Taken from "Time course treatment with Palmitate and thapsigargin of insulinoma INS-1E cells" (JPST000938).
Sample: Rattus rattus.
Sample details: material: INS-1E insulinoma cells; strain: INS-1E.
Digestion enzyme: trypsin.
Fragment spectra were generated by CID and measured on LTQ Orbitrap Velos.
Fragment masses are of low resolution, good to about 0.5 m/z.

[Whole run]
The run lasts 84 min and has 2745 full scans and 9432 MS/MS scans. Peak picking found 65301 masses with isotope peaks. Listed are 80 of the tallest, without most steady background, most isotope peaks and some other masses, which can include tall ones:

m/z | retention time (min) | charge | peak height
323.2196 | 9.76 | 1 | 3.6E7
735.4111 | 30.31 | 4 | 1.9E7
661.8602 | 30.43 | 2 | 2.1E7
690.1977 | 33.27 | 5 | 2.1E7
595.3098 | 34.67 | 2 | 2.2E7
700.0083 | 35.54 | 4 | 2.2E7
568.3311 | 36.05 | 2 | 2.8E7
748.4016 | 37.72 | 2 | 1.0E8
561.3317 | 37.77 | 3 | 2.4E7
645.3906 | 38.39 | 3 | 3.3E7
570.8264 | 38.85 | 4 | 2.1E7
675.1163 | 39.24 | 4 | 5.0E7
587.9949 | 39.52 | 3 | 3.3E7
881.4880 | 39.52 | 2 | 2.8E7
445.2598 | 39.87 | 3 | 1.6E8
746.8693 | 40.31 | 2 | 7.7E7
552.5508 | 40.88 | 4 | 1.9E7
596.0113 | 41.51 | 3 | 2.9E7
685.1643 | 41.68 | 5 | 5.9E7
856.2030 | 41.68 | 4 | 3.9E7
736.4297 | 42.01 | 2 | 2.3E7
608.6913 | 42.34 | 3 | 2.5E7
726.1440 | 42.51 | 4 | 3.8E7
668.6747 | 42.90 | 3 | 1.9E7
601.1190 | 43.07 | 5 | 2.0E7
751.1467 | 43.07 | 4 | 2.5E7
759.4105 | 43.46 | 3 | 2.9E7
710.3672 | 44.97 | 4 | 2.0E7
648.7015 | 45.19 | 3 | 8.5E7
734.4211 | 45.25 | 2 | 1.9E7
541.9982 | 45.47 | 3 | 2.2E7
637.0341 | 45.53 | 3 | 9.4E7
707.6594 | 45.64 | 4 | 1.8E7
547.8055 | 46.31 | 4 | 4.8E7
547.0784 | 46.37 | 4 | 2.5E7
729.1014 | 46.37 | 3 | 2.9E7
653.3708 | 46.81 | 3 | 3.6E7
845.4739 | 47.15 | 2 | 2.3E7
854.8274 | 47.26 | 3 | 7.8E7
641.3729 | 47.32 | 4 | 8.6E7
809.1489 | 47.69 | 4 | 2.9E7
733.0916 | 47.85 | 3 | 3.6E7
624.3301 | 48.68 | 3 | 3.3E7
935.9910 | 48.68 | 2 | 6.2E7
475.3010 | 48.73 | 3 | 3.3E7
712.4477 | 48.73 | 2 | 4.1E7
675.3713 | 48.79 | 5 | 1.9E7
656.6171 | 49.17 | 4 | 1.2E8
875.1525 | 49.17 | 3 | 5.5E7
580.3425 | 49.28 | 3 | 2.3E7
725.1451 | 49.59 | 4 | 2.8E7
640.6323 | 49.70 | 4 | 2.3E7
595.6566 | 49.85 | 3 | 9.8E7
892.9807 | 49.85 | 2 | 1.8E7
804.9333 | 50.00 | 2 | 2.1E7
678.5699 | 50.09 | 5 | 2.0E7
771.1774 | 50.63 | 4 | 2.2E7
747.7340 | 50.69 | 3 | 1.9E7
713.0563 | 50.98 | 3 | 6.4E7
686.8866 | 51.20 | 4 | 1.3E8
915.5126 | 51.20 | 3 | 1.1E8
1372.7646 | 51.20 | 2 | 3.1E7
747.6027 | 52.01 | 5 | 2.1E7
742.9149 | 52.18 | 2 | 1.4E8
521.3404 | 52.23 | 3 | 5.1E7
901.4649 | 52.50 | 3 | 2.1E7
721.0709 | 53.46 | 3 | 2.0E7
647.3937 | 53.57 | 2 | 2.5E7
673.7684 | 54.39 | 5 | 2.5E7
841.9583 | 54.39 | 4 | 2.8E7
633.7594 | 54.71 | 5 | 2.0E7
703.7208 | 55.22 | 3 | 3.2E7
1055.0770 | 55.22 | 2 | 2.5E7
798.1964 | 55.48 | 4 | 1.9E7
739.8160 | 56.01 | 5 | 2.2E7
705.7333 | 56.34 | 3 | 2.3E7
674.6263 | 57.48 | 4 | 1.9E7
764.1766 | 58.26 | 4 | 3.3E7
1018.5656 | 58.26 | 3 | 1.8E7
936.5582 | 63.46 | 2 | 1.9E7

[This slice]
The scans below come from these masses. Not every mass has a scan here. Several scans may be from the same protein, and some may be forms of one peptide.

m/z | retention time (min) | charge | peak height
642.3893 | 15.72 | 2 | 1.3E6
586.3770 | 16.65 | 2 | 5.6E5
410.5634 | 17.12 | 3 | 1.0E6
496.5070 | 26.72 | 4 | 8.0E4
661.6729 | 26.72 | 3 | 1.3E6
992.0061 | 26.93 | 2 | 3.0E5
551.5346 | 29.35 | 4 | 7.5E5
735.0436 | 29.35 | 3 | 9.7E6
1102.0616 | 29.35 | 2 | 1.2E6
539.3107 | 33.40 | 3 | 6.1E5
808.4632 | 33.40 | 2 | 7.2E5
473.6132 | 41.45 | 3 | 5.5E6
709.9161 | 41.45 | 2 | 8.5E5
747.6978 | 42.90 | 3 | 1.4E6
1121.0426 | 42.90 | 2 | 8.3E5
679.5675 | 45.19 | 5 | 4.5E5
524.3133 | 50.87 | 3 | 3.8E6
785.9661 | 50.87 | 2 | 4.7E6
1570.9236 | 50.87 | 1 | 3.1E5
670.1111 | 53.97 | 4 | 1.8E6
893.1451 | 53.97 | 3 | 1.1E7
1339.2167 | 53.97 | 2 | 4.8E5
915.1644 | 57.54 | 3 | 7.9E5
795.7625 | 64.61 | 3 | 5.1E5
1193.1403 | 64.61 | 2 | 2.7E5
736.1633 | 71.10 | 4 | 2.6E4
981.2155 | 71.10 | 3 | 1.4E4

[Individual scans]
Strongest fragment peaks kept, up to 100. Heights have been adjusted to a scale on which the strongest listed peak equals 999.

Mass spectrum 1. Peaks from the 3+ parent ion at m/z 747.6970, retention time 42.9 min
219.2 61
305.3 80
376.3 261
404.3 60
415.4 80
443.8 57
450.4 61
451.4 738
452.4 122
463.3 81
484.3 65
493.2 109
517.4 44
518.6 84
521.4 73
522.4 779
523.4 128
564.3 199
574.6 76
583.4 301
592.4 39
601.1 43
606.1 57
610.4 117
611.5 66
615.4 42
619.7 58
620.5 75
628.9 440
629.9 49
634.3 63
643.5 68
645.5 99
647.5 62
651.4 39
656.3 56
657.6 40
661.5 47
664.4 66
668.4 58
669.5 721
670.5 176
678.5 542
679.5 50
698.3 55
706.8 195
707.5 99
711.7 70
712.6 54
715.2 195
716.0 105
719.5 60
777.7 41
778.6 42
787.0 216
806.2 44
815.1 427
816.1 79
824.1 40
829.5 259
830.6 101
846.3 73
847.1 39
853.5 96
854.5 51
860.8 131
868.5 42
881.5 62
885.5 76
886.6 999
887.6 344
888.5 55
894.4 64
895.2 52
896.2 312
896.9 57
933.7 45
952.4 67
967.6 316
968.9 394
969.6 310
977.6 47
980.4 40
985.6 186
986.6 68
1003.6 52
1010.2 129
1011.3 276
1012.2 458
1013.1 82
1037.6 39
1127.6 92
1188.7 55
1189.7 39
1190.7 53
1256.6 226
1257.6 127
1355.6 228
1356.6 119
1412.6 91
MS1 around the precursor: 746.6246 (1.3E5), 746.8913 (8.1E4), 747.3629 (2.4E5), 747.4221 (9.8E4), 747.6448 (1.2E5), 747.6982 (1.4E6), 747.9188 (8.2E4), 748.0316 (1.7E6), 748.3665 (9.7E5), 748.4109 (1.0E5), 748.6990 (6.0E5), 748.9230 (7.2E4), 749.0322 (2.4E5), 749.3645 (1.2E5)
Peptide call: (+304.21)-ASFENNC(+57.02)EVGC(+57.02)FAK(+304.21)
Match probability: 99%
Other contenders: -
Protein: Eukaryotic translation initiation factor 6 (Eif6, Q3KRD8, Rattus norvegicus)
Annotated peaks: 376.3 [b1]; 415.4 [y4²⁺]; 443.8 [y5²⁺]; 451.4 [y1]; 452.4 [y1 iso1]; 463.3 [b2]; 522.4 [y2]; 523.4 [y2 iso1]; 564.3 [b7²⁺]; 592.4 [b3-H2O]; 610.4 [b3]; 628.9 [b8²⁺]; 651.4 [y3-H2O]; 669.5 [y3]; 670.5 [y3 iso1]; 678.5 [b9²⁺]; 706.8 [b10²⁺]; 787.0 [b11²⁺]; 829.5 [y4]; 830.6 [y4 iso1]; 853.5 [b5]; 854.5 [b5 iso1]; 860.8 [b12²⁺]; 868.5 [y5-H2O]; 886.6 [y5]; 887.6 [y5 iso1]; 896.2 [b13²⁺]; 933.7 [y13²⁺]; 967.6 [b6 or y6-H2O]; 985.6 [y6]; 986.6 [y6 iso1]; 1127.6 [b7]; 1256.6 [b8]; 1257.6 [b8 iso1]; 1355.6 [b9]; 1356.6 [b9 iso1]; 1412.6 [b10]

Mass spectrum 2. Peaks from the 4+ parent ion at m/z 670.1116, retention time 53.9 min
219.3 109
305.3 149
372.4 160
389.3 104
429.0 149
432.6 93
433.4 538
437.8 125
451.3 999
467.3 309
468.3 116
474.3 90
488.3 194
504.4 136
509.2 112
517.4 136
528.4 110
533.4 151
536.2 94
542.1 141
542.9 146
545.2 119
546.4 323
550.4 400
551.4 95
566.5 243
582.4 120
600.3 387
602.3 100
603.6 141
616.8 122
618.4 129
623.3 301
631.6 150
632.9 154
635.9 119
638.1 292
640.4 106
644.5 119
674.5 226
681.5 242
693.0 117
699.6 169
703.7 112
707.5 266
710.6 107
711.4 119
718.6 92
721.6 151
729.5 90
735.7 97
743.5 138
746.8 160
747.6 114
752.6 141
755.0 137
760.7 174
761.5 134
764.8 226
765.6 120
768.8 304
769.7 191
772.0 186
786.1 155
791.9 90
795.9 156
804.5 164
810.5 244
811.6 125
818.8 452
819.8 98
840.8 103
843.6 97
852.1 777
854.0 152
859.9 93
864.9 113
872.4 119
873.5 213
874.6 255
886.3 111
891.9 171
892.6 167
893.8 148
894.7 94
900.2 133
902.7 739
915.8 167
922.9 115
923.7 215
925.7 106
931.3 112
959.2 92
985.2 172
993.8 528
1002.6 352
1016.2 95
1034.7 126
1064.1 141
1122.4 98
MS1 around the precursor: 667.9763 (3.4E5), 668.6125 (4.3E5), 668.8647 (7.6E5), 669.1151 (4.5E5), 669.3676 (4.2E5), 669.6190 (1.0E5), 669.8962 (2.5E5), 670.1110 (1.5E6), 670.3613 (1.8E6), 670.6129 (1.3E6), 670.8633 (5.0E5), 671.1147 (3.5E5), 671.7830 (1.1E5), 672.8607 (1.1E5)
Peptide call: (+304.21)-QIQSLTC(+57.02)EVDGLRGTNEALLR
Match probability: 99%
Other contenders: -
Protein: Peripherin (Prph, P21807, Rattus norvegicus)
Annotated peaks: 433.4 [b1]; 528.4 [b2-H2O]; 546.4 [b2]; 600.3 [y11²⁺]; 674.5 [b3]; 707.5 [y13²⁺]; 743.5 [b4-H2O]; 768.8 [b11²⁺]; 772.0 [y14²⁺]; 852.1 [y15²⁺]; 873.5 [y8]; 874.6 [b5]; 902.7 [y16²⁺]; 959.2 [y17²⁺]; 1002.6 [y18²⁺]

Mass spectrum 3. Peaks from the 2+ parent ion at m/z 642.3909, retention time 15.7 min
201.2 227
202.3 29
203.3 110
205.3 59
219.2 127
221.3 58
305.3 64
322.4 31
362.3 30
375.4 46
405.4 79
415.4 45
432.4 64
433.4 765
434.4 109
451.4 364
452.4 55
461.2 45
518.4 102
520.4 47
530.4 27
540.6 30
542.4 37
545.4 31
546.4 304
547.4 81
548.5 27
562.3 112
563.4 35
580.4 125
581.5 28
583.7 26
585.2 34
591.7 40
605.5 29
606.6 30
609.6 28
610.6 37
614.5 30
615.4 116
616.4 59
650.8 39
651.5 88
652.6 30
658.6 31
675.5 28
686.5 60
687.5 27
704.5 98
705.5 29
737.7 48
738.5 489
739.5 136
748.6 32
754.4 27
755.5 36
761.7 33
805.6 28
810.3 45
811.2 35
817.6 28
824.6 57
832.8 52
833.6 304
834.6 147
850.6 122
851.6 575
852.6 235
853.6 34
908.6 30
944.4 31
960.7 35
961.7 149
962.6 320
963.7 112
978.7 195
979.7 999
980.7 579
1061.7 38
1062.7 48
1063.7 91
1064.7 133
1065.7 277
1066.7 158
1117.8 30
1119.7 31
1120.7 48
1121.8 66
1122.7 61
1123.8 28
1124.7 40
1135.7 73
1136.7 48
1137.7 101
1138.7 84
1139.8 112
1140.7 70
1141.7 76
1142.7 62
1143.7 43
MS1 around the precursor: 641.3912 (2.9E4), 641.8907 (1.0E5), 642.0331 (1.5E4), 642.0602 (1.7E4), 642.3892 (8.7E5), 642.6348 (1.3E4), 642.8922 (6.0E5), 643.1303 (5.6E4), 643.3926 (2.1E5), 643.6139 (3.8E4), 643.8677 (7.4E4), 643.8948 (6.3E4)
Peptide call: not identified

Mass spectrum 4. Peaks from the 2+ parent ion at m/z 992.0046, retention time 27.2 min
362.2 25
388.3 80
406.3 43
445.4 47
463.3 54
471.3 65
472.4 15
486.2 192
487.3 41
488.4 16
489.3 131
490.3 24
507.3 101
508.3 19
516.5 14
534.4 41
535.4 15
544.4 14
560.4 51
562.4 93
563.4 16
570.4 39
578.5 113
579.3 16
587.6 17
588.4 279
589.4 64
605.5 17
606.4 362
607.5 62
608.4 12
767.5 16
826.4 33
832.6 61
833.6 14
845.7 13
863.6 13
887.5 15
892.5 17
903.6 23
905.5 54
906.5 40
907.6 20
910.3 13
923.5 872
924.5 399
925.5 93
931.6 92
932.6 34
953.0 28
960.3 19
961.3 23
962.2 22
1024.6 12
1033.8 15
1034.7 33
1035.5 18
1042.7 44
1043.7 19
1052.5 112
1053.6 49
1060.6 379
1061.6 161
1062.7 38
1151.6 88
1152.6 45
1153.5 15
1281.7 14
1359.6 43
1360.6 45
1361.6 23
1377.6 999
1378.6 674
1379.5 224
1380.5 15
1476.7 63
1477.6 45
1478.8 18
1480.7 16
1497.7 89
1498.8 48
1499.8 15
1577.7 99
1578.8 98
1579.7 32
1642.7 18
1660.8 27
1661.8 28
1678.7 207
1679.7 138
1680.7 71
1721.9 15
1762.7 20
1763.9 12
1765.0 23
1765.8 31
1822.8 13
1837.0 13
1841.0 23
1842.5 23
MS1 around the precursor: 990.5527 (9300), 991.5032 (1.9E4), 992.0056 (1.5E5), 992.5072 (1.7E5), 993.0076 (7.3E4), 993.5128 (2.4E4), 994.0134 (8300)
Peptide call: (+304.21)-TTVPEVEPPQDSHSR
Match probability: 99%
Other contenders: -
Protein: Peripherin (Prph, P21807, Rattus norvegicus)
Annotated peaks: 406.3 [b1]; 486.2 [y4]; 487.3 [y4 iso1]; 489.3 [b2-H2O]; 507.3 [b2]; 508.3 [b2 iso1]; 578.5 [a3]; 588.4 [b3-H2O]; 606.4 [b3]; 607.5 [b3 iso1]; 826.4 [y7]; 832.6 [b5]; 833.6 [b5 iso1]; 903.6 [a6]; 905.5 [y8-H2O]; 906.5 [y8-H2O iso1]; 923.5 [y8]; 924.5 [y8 iso1]; 931.6 [b6]; 932.6 [b6 iso1]; 1042.7 [b7-H2O]; 1043.7 [b7-H2O iso1]; 1052.5 [y9]; 1053.6 [y9 iso1]; 1060.6 [b7]; 1061.6 [b7 iso1]; 1151.6 [y10]; 1152.6 [y10 iso1]; 1359.6 [y12-H2O]; 1360.6 [y12-NH3]; 1361.6 [y12-NH3 iso1]; 1377.6 [y12]; 1378.6 [y12 iso1]; 1476.7 [y13]; 1477.6 [y13 iso1]; 1497.7 [b11]; 1498.8 [b11 iso1]; 1577.7 [y14]; 1578.8 [y14 iso1]

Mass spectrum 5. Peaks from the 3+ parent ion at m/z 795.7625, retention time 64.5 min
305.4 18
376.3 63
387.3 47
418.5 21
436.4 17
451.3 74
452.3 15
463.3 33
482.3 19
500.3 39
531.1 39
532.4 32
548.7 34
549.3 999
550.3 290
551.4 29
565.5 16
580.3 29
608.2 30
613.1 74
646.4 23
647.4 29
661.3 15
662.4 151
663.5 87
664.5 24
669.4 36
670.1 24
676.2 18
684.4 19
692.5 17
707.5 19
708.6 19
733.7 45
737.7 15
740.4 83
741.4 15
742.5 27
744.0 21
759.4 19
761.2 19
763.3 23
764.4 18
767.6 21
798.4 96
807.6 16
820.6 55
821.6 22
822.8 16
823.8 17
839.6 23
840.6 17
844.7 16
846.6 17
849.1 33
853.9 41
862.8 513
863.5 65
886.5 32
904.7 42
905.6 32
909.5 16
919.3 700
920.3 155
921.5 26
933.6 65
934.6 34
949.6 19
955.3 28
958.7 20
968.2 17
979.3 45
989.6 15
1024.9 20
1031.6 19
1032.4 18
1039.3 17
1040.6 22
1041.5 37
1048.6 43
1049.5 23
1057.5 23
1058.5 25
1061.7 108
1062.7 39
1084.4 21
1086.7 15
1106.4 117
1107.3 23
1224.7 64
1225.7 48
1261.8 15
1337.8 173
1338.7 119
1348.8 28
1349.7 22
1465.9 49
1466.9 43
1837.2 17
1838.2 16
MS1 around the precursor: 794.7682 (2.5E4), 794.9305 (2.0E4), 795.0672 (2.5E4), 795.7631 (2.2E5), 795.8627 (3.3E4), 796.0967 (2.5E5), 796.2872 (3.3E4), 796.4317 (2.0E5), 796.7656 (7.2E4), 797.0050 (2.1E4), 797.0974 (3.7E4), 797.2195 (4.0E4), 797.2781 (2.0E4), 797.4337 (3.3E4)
Peptide call: (+304.21)-ASPFLLQYIQEEIPNYR
Match probability: 99%
Other contenders: -
Protein: Phosphoribosyl pyrophosphate synthase-associated protein 1 (Prpsap1, Q63468, Rattus norvegicus)
Annotated peaks: 376.3 [b1]; 463.3 [b2]; 532.4 [a3]; 549.3 [y4]; 550.3 [y4 iso1]; 613.1 [b8²⁺]; 662.4 [y5]; 669.4 [b9²⁺]; 798.4 [b11²⁺]; 820.6 [b5]; 821.6 [b5 iso1]; 862.8 [b12²⁺]; 919.3 [b13²⁺]; 933.6 [b6]; 934.6 [b6 iso1]; 1048.6 [y8]; 1049.5 [y8 iso1]; 1061.7 [b7]; 1062.7 [b7 iso1]; 1106.4 [b16²⁺]; 1224.7 [b8]; 1225.7 [b8 iso1]; 1337.8 [b9]; 1338.7 [b9 iso1]; 1465.9 [b10]; 1466.9 [b10 iso1]

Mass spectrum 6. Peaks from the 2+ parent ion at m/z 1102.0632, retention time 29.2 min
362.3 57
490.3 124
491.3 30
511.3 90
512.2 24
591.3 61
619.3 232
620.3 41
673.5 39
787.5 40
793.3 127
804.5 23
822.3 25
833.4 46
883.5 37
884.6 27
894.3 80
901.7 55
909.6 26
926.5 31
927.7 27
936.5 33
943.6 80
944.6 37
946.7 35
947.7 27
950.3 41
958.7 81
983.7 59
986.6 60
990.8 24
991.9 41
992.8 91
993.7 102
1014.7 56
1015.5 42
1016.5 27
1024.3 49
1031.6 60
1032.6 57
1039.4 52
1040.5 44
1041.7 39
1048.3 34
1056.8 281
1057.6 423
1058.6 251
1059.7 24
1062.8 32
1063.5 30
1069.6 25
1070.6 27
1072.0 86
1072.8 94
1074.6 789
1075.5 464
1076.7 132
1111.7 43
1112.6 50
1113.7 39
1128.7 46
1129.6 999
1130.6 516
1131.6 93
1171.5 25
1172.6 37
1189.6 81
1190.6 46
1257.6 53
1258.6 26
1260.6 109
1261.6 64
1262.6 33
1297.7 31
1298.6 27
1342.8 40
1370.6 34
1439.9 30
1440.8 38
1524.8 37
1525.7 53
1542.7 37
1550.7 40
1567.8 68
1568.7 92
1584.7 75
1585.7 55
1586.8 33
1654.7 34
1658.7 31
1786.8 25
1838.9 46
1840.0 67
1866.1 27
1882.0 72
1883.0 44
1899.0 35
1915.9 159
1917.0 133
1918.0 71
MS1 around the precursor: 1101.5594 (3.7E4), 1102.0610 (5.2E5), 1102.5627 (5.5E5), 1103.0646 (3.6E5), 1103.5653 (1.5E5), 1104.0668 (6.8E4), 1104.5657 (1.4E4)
Peptide call: (+304.21)-GQEPARADQLC(+57.02)QQELR
Match probability: 99%
Other contenders: -
Protein: Peripherin (Prph, P21807, Rattus norvegicus)
Annotated peaks: 362.3 [b1]; 490.3 [b2]; 491.3 [b2 iso1]; 591.3 [a3]; 619.3 [b3]; 620.3 [b3 iso1]; 673.5 [y5]; 787.5 [b5]; 793.3 [y13²⁺]; 833.4 [y6]; 894.3 [b13²⁺]; 926.5 [b6-NH3]; 943.6 [b6]; 944.6 [b6 iso1]; 958.7 [b14²⁺]; 986.6 [a7]; 1014.7 [b7]; 1015.5 [b7 iso1]; 1057.6 [y8-NH3]; 1058.6 [y8-NH3 iso1]; 1074.6 [y8]; 1075.5 [y8 iso1]; 1111.7 [b8-H2O]; 1112.6 [b8-NH3]; 1113.7 [b8-NH3 iso1]; 1129.6 [b8]; 1130.6 [b8 iso1]; 1172.6 [y9-NH3]; 1189.6 [y9]; 1190.6 [y9 iso1]; 1257.6 [b9]; 1258.6 [b9 iso1]; 1260.6 [y10]; 1261.6 [y10 iso1]; 1342.8 [a10]; 1370.6 [b10]; 1567.8 [y13-NH3]; 1658.7 [b12]; 1786.8 [b13]; 1899.0 [b14-NH3]; 1915.9 [b14]; 1917.0 [b14 iso1]

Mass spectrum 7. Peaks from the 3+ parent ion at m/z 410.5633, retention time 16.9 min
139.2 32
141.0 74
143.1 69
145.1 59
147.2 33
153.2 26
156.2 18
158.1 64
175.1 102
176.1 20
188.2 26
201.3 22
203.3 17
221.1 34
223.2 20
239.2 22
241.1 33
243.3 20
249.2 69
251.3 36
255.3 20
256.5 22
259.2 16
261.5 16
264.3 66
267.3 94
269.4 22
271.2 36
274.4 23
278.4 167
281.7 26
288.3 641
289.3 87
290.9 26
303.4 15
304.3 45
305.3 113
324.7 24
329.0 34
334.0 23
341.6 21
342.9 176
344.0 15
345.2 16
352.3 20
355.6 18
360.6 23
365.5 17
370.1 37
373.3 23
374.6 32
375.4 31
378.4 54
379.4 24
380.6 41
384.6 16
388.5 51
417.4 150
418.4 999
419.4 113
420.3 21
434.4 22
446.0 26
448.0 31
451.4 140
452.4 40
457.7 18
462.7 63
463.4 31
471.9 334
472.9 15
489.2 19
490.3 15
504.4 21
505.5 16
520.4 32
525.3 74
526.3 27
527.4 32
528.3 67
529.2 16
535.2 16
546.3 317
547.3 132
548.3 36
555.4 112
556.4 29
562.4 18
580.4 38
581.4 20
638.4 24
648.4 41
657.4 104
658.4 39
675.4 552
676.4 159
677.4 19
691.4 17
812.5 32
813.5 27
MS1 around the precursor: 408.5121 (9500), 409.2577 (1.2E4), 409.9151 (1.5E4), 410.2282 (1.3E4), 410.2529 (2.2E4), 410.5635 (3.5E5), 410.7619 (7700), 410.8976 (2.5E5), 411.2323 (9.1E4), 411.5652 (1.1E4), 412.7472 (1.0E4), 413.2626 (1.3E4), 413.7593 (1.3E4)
Peptide call: (+304.21)-LHEEELR
Match probability: 55%
Other contenders: (+304.21)-IHEEEIR - 30%
Protein: Peripherin (Prph, P21807, Rattus norvegicus) (or a close relative)
Annotated peaks (best match): 175.1 [y1]; 278.4 [b2²⁺]; 288.3 [y2]; 342.9 [b3²⁺]; 417.4 [y3]; 418.4 [b1]; 419.4 [b1 iso1]; 471.9 [b5²⁺]; 527.4 [a2]; 546.3 [y4]; 547.3 [y4 iso1]; 555.4 [b2]; 556.4 [b2 iso1]; 657.4 [y5-H2O]; 675.4 [y5]; 676.4 [y5 iso1]; 812.5 [y6]

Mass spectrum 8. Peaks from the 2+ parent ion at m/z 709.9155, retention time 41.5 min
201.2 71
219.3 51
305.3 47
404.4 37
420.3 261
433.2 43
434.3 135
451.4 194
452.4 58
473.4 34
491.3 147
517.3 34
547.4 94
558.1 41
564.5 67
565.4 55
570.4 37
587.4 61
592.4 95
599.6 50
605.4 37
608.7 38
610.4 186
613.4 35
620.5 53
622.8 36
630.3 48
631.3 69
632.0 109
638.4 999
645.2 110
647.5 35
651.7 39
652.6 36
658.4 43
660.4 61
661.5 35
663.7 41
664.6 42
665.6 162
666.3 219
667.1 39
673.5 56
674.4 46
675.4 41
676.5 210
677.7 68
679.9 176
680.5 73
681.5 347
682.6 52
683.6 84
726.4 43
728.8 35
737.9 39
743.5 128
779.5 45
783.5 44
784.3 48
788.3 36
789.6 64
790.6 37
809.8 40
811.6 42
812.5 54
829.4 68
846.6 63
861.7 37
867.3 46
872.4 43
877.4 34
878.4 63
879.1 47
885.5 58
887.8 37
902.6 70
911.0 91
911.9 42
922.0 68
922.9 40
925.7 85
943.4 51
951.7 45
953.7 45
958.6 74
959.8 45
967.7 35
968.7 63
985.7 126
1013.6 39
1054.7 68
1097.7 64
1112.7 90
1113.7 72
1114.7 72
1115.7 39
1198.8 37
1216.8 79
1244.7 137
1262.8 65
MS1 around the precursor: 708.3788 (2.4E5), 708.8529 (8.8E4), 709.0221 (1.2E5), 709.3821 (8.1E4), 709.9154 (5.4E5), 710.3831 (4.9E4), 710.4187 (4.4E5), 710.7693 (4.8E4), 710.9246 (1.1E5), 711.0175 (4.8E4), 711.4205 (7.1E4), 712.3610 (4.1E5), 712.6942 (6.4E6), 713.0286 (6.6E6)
Peptide call: (+304.21)-ELELLGRER
Match probability: 90%
Other contenders: -
Protein: Peripherin (Prph, P21807, Rattus norvegicus)
Annotated peaks: 434.3 [b1]; 517.3 [y4]; 547.4 [b2]; 613.4 [y5-NH3]; 658.4 [b3-H2O]; 676.5 [b3]; 677.7 [b3 iso1]; 726.4 [y6-NH3]; 743.5 [y6]; 789.6 [b4]; 790.6 [b4 iso1]; 902.6 [b5]; 967.7 [y8-H2O]; 985.7 [y8]; 1097.7 [b7-H2O]; 1216.8 [a8]; 1244.7 [b8]

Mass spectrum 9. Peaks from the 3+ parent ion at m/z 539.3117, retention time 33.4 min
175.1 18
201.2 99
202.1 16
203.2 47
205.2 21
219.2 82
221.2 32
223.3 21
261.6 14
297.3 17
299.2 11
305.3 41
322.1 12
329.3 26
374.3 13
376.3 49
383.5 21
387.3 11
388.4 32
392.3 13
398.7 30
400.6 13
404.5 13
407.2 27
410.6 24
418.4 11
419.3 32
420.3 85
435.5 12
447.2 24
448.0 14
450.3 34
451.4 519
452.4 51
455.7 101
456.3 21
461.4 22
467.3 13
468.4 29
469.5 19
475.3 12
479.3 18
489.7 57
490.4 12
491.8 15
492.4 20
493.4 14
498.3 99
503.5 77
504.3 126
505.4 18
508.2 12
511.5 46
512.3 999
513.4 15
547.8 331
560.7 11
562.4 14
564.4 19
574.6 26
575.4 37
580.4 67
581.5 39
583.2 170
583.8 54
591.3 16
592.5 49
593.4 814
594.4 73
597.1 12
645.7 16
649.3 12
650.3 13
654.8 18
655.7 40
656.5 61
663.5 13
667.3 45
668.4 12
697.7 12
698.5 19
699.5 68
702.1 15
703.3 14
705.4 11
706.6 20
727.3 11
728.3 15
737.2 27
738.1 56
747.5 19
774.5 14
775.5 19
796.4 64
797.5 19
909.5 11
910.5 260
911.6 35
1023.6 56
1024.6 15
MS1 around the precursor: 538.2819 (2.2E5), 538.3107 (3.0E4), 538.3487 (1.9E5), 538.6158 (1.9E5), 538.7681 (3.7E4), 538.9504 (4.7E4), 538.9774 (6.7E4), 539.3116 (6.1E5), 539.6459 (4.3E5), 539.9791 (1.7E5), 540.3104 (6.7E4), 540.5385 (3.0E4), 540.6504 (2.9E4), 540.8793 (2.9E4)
Peptide call: (+304.21)-AQYENIAAK(+304.21)
Match probability: 99%
Other contenders: -
Protein: Peripherin (Prph, P21807, Rattus norvegicus)
Annotated peaks: 376.3 [b1]; 451.4 [y1]; 452.4 [y1 iso1]; 455.7 [b5²⁺]; 504.3 [b2]; 505.4 [b2 iso1]; 512.3 [b6²⁺]; 547.8 [b7²⁺]; 583.2 [b8²⁺]; 593.4 [y3]; 594.4 [y3 iso1]; 667.3 [b3]; 668.4 [b3 iso1]; 796.4 [b4]; 797.5 [b4 iso1]; 910.5 [b5]; 911.6 [b5 iso1]; 1023.6 [b6]; 1024.6 [b6 iso1]

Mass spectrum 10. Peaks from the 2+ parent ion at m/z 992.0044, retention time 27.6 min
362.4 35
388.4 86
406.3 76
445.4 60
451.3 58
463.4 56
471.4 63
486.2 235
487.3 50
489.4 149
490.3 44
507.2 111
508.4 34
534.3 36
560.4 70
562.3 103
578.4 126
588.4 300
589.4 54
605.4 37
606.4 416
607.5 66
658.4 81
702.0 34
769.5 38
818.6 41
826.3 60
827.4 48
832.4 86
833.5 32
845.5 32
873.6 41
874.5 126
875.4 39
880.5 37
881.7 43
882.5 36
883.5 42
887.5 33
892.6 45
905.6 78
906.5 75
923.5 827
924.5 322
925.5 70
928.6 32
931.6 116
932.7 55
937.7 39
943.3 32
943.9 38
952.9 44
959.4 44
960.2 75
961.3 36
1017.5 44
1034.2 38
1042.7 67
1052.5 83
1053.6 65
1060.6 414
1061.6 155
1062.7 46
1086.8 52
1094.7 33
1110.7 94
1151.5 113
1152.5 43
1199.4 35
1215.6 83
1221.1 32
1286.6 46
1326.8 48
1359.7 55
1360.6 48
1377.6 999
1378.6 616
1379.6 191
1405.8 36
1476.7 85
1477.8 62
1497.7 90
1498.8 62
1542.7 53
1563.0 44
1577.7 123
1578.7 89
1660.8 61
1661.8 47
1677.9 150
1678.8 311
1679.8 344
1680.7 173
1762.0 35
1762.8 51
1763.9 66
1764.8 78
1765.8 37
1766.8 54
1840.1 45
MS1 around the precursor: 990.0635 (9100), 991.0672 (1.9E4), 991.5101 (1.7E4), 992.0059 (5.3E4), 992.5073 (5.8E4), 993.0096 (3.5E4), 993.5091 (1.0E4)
The same precursor as scan 4 and at about the same time. Shared peaks include scan 4's y4, y7, y8, y9, y10, y12, y13 and y14.
Peptide call: (+304.21)-TTVPEVEPPQDSHSR
Match probability: 99%
Other contenders: -
Protein: Peripherin (Prph, P21807, Rattus norvegicus)
Annotated peaks: 406.3 [b1]; 486.2 [y4]; 487.3 [y4 iso1]; 489.4 [b2-H2O]; 507.2 [b2]; 508.4 [b2 iso1]; 578.4 [a3]; 588.4 [b3-H2O]; 606.4 [b3]; 607.5 [b3 iso1]; 826.3 [y7]; 832.4 [b5]; 833.5 [b5 iso1]; 923.5 [y8]; 924.5 [y8 iso1]; 931.6 [b6]; 932.7 [b6 iso1]; 1042.7 [b7-H2O]; 1052.5 [y9]; 1053.6 [y9 iso1]; 1060.6 [b7]; 1061.6 [b7 iso1]; 1151.5 [y10]; 1152.5 [y10 iso1]; 1359.7 [y12-H2O]; 1377.6 [y12]; 1378.6 [y12 iso1]; 1476.7 [y13]; 1477.8 [y13 iso1]; 1497.7 [b11]; 1498.8 [b11 iso1]; 1577.7 [y14]; 1578.7 [y14 iso1]

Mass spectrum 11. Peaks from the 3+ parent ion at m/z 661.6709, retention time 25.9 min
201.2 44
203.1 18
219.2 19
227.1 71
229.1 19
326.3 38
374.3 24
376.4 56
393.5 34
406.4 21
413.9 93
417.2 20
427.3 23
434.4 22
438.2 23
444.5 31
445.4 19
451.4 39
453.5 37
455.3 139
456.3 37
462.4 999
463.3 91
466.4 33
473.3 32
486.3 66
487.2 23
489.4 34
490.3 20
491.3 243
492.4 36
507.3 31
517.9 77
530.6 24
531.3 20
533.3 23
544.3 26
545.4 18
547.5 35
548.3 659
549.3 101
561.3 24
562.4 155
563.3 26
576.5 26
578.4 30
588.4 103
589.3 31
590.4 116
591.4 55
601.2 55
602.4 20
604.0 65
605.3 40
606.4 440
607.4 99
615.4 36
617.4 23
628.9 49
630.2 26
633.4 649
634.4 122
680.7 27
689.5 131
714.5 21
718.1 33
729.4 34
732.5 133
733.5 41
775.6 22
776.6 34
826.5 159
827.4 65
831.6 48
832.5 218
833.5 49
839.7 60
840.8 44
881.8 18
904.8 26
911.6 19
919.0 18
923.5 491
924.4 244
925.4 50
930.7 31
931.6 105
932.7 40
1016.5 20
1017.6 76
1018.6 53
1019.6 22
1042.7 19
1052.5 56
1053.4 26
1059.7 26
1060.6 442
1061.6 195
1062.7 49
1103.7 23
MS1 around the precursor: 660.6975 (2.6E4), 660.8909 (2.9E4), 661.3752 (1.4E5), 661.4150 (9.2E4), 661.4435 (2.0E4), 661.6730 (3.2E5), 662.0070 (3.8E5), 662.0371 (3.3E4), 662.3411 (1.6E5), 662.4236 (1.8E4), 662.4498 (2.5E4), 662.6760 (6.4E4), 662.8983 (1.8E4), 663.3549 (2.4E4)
The same neutral mass as scan 10, in a different charge state, but 2 min earlier. The peaks in common include scan 10's b3, b5, b6, b7, y4, y7, y8 and y9.
Peptide call: (+304.21)-TTVPEVEPPQDSHSR
Match probability: 99%
Other contenders: -
Protein: Peripherin (Prph, P21807, Rattus norvegicus)
Annotated peaks: 406.4 [b1]; 413.9 [y7²⁺]; 462.4 [y8²⁺]; 486.3 [y4]; 487.2 [y4 iso1]; 489.4 [b2-H2O]; 507.3 [b2]; 576.5 [y10²⁺]; 578.4 [a3]; 588.4 [b3-H2O]; 589.3 [b3-H2O iso1]; 601.2 [y5]; 602.4 [y5 iso1]; 606.4 [b3]; 607.4 [b3 iso1]; 689.5 [y12²⁺]; 729.4 [y6]; 826.5 [y7]; 827.4 [y7 iso1]; 832.5 [b5]; 833.5 [b5 iso1]; 923.5 [y8]; 924.4 [y8 iso1]; 931.6 [b6]; 932.7 [b6 iso1]; 1052.5 [y9]; 1053.4 [y9 iso1]; 1060.6 [b7]; 1061.6 [b7 iso1]

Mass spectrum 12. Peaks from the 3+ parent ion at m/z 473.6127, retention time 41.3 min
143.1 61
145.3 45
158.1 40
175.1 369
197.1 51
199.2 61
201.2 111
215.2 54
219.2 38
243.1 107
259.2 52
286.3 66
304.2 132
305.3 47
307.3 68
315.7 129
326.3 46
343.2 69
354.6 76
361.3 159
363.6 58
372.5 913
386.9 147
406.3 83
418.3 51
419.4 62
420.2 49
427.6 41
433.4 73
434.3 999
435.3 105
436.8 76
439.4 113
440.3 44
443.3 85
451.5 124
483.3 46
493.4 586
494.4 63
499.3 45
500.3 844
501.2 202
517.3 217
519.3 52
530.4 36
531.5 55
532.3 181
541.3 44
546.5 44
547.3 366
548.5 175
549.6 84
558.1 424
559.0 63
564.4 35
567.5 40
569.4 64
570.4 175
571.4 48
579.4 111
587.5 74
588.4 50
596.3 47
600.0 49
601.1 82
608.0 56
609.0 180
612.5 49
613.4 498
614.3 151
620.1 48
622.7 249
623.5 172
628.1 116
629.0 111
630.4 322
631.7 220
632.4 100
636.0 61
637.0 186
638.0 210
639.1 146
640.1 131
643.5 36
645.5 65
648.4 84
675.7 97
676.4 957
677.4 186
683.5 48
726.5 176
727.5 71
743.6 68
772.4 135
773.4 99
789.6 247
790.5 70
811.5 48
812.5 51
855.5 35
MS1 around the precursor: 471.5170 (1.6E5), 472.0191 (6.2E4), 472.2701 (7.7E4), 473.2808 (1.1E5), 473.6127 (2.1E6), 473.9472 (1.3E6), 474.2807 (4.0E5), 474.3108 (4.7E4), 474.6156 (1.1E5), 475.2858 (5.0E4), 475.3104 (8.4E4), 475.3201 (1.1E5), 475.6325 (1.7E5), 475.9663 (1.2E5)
The same neutral mass as scan 8, in a different charge state and at about the same time. The peaks in common include scan 8's b1, b2, b3, b4 and y4.
Peptide call: (+304.21)-ELELLGRER
Match probability: 99%
Other contenders: -
Protein: Peripherin (Prph, P21807, Rattus norvegicus)
Annotated peaks: 158.1 [y1-NH3]; 175.1 [y1]; 259.2 [y4²⁺]; 304.2 [y2]; 315.7 [y5²⁺]; 372.5 [y6²⁺]; 406.3 [a1]; 434.3 [b1]; 435.3 [b1 iso1]; 436.8 [y7²⁺]; 493.4 [y8²⁺]; 517.3 [y4]; 519.3 [a2]; 547.3 [b2]; 548.5 [b2 iso1]; 558.1 [b7²⁺]; 630.4 [y5]; 648.4 [a3]; 676.4 [b3]; 677.4 [b3 iso1]; 726.5 [y6-NH3]; 727.5 [y6-NH3 iso1]; 789.6 [b4]; 790.5 [b4 iso1]

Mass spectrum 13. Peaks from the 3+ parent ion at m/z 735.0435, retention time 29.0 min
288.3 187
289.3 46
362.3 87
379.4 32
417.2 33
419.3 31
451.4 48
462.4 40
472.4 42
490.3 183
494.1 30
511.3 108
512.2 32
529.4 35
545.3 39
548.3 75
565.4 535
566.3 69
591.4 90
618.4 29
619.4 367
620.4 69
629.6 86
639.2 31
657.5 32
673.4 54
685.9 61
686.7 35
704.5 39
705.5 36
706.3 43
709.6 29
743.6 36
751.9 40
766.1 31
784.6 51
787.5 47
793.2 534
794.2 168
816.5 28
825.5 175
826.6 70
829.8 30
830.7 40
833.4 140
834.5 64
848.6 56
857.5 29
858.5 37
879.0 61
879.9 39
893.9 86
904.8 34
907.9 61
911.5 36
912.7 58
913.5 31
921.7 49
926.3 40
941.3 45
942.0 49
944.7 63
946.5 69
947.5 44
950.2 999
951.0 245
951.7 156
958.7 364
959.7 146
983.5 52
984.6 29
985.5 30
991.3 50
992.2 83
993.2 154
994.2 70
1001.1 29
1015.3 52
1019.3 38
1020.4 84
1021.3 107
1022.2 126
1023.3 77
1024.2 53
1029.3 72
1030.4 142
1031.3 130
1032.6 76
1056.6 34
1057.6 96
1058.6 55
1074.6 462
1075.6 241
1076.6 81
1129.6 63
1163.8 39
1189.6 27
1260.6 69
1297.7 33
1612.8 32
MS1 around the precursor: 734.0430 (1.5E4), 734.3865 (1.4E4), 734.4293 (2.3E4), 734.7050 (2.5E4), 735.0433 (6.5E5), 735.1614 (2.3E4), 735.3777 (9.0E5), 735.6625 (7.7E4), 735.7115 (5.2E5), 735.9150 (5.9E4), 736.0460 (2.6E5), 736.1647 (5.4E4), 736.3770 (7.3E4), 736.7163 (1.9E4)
The same neutral mass as scan 6, at another charge and at about the same time. The peaks in common include that scan's b13²⁺, b14²⁺, y5, y6, y8, y9, y10 and y13²⁺.
Peptide call: (+304.21)-GQEPARADQLC(+57.02)QQELR
Match probability: 99%
Other contenders: -
Protein: Peripherin (Prph, P21807, Rattus norvegicus)
Annotated peaks: 288.3 [y2]; 362.3 [b1]; 462.4 [a2]; 490.3 [b2]; 545.3 [y4]; 565.4 [b8²⁺]; 591.4 [a3]; 619.4 [b3]; 629.6 [b9²⁺]; 673.4 [y5]; 685.9 [b10²⁺]; 766.1 [b11²⁺]; 787.5 [b5]; 793.2 [y13²⁺]; 833.4 [y6]; 834.5 [y6 iso1]; 857.5 [y14²⁺]; 893.9 [b13²⁺]; 946.5 [y7]; 947.5 [y7 iso1]; 958.7 [b14²⁺]; 1056.6 [y8-H2O]; 1057.6 [y8-NH3]; 1058.6 [y8-NH3 iso1]; 1074.6 [y8]; 1075.6 [y8 iso1]; 1129.6 [b8]; 1189.6 [y9]; 1260.6 [y10]

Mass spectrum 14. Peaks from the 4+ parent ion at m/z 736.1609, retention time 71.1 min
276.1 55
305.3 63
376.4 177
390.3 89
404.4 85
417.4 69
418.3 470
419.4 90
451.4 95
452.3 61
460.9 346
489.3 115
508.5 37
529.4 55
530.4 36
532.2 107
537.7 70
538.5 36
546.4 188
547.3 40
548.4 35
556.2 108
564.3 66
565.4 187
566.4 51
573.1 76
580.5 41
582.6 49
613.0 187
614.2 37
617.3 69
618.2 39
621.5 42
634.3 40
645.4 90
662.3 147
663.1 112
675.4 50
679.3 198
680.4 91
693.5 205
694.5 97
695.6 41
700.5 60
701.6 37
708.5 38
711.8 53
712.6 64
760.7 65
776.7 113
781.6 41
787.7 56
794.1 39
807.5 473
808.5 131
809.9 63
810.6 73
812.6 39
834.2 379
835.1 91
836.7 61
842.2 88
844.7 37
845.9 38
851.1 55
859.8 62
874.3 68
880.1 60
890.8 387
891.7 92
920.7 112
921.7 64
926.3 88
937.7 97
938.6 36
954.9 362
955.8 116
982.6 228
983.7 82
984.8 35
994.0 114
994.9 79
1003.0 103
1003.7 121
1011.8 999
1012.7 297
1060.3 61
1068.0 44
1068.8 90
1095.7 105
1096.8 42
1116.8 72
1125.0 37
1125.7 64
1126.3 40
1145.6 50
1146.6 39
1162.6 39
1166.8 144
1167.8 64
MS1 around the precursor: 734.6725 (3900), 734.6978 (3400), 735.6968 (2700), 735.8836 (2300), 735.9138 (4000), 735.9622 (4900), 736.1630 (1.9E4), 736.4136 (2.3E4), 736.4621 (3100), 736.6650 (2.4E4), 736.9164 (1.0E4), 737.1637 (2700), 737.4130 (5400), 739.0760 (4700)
Peptide call: (+304.21)-IFQNLNGALDEVVLK(+304.21)FDQNR
Match probability: 99%
Other contenders: -
Protein: Multifunctional procollagen lysine hydroxylase and glycosyltransferase LH3 (Plod3, Q5U367, Rattus norvegicus)
Annotated peaks: 390.3 [a1]; 404.4 [b4²⁺]; 417.4 [y3]; 418.3 [b1]; 419.4 [b1 iso1]; 460.9 [b5²⁺]; 532.2 [y4]; 565.4 [b2]; 566.4 [b2 iso1]; 613.0 [y7²⁺]; 675.4 [b3-H2O]; 679.3 [y5]; 680.4 [y5 iso1]; 693.5 [b3]; 694.5 [b3 iso1]; 776.7 [y10²⁺]; 807.5 [b4]; 808.5 [b4 iso1]; 834.2 [y11²⁺]; 842.2 [y19³⁺]; 890.8 [y12²⁺]; 920.7 [b5]; 921.7 [b5 iso1]; 926.3 [y13²⁺]; 954.9 [y14²⁺]; 1011.8 [y15²⁺]; 1145.6 [b8-NH3]; 1146.6 [b8-NH3 iso1]; 1162.6 [b8]

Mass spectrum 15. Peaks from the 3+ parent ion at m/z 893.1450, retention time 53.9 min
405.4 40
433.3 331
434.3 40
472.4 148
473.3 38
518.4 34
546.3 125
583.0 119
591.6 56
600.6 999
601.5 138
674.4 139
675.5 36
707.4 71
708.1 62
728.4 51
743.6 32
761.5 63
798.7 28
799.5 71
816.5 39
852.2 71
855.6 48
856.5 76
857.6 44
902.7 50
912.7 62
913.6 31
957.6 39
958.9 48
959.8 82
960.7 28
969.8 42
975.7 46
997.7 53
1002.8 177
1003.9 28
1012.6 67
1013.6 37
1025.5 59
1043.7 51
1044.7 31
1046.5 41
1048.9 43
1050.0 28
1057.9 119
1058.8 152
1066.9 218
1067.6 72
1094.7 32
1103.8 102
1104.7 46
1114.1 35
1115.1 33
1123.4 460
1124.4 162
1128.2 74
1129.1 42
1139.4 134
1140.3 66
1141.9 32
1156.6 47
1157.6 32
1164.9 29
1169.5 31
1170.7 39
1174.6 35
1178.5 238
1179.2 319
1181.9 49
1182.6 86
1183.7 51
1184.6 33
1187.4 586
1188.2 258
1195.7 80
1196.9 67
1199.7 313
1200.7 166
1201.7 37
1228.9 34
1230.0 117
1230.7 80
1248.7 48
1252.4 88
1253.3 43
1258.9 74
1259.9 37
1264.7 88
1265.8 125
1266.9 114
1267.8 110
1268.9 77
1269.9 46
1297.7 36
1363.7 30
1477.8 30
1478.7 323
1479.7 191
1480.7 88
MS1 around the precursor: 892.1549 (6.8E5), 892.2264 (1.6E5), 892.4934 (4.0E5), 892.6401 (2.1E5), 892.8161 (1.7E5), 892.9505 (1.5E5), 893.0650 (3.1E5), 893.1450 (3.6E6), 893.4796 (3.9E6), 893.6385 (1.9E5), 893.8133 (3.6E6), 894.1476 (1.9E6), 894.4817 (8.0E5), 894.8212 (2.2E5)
The same neutral mass as scan 2, in a different charge state and at about the same time. The peaks in common include that scan's b1, b2, b3, y11²⁺, y13²⁺ and y18²⁺.
Peptide call: (+304.21)-QIQSLTC(+57.02)EVDGLRGTNEALLR
Match probability: 99%
Other contenders: -
Protein: Peripherin (Prph, P21807, Rattus norvegicus)
Annotated peaks: 433.3 [b1]; 434.3 [b1 iso1]; 472.4 [y4]; 473.3 [y4 iso1]; 518.4 [a2]; 546.3 [b2]; 600.6 [y11²⁺]; 674.4 [b3]; 675.5 [b3 iso1]; 707.4 [y13²⁺]; 761.5 [b4]; 957.6 [b6-H2O]; 975.7 [b6]; 1002.8 [y18²⁺]; 1012.6 [y9-NH3]; 1013.6 [y9-NH3 iso1]; 1066.9 [y19²⁺]; 1103.8 [b17²⁺]; 1123.4 [y20²⁺]; 1139.4 [b18²⁺]; 1182.6 [y11-NH3]; 1183.7 [y11-NH3 iso1]; 1195.7 [b19²⁺]; 1199.7 [y11]; 1200.7 [y11 iso1]; 1252.4 [b20²⁺]; 1264.7 [b8]; 1363.7 [b9]; 1478.7 [b10]; 1479.7 [b10 iso1]

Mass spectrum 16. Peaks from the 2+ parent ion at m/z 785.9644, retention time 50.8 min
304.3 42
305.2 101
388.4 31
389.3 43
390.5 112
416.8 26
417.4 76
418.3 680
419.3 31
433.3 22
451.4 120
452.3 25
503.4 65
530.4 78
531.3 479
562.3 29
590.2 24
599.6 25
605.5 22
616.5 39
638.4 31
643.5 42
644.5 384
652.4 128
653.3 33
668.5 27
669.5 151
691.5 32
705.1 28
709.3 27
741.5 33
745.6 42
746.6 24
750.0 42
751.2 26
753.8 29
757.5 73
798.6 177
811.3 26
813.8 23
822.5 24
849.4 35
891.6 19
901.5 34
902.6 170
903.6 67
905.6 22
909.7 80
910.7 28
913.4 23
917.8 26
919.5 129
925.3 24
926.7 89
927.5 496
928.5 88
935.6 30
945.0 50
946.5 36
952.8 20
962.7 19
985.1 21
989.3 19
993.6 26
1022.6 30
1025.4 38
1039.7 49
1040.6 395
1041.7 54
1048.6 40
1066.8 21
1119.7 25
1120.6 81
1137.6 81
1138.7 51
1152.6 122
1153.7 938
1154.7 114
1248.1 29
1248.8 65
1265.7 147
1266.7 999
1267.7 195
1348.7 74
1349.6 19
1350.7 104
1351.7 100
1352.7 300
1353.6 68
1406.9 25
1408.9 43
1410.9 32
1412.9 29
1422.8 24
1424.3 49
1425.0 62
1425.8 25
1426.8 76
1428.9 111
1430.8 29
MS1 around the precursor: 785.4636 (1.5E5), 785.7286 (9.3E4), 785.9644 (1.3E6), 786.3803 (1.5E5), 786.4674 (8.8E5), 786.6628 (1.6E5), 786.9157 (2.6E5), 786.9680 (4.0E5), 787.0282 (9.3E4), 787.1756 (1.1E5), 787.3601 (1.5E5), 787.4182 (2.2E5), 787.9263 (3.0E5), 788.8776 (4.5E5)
Peptide call: (+304.21)-ILIEEW(+31.99)K(+304.21)
Match probability: 90%
Other contenders: -
Protein: Glucosidase 2 subunit beta (Prkcsh, F7EM53, Rattus norvegicus)
Annotated peaks: 390.5 [a1]; 418.3 [b1]; 419.3 [b1 iso1]; 451.4 [y1]; 452.3 [y1 iso1]; 503.4 [a2]; 531.3 [b2]; 616.5 [a3]; 644.5 [b3]; 652.4 [y2-NH3]; 653.3 [y2-NH3 iso1]; 669.5 [y2]; 745.6 [a4]; 798.6 [y3]; 902.6 [b5]; 903.6 [b5 iso1]; 927.5 [y4]; 928.5 [y4 iso1]; 1022.6 [y5-H2O]; 1040.6 [y5]; 1041.7 [y5 iso1]; 1120.6 [b6]; 1153.7 [y6]; 1154.7 [y6 iso1]

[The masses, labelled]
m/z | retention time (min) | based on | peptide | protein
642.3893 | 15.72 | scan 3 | not assigned | -
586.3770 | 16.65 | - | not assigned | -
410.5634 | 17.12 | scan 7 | (+304.21)-LHEEELR (I or L uncertain) | Prph (or a close relative)
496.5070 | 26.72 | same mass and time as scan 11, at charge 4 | (+304.21)-TTVPEVEPPQDSHSR | Prph
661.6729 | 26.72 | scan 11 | (+304.21)-TTVPEVEPPQDSHSR | Prph
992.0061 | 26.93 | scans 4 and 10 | (+304.21)-TTVPEVEPPQDSHSR | Prph
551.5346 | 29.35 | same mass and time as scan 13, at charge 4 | (+304.21)-GQEPARADQLC(+57.02)QQELR | Prph
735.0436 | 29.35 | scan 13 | (+304.21)-GQEPARADQLC(+57.02)QQELR | Prph
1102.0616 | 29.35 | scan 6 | (+304.21)-GQEPARADQLC(+57.02)QQELR | Prph
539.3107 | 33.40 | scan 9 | (+304.21)-AQYENIAAK(+304.21) | Prph
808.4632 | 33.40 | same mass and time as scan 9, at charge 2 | (+304.21)-AQYENIAAK(+304.21) | Prph
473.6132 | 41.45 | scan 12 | (+304.21)-ELELLGRER | Prph
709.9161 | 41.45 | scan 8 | (+304.21)-ELELLGRER | Prph
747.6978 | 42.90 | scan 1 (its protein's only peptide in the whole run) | (+304.21)-ASFENNC(+57.02)EVGC(+57.02)FAK(+304.21) | Eif6 (rests on one peptide)
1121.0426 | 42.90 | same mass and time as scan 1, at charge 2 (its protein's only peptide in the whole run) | (+304.21)-ASFENNC(+57.02)EVGC(+57.02)FAK(+304.21) | Eif6 (rests on one peptide)
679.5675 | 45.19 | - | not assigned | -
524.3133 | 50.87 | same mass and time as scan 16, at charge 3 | (+304.21)-ILIEEW(+31.99)K(+304.21) | Prkcsh
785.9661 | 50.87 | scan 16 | (+304.21)-ILIEEW(+31.99)K(+304.21) | Prkcsh
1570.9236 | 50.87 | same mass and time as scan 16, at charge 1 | (+304.21)-ILIEEW(+31.99)K(+304.21) | Prkcsh
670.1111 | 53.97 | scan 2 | (+304.21)-QIQSLTC(+57.02)EVDGLRGTNEALLR | Prph
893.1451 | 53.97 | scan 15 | (+304.21)-QIQSLTC(+57.02)EVDGLRGTNEALLR | Prph
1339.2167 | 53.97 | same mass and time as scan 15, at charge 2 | (+304.21)-QIQSLTC(+57.02)EVDGLRGTNEALLR | Prph
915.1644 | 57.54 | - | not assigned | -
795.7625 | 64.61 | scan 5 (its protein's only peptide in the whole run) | (+304.21)-ASPFLLQYIQEEIPNYR | Prpsap1 (rests on one peptide)
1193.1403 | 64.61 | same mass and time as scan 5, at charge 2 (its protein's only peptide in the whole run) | (+304.21)-ASPFLLQYIQEEIPNYR | Prpsap1 (rests on one peptide)
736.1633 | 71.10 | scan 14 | (+304.21)-IFQNLNGALDEVVLK(+304.21)FDQNR | Plod3
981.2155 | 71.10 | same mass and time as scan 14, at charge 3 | (+304.21)-IFQNLNGALDEVVLK(+304.21)FDQNR | Plod3

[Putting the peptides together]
- Scans 2, 4, 6, 7, 8, 9, 10, 11, 12, 13 and 15: 6 peptides of Peripherin (Prph, P21807, Rattus norvegicus). These scans cover residues 131-146, 151-159, 228-234, 267-275, 315-335 and 418-432 of its 468 residues. 1 of the peptides could also come from a close relative.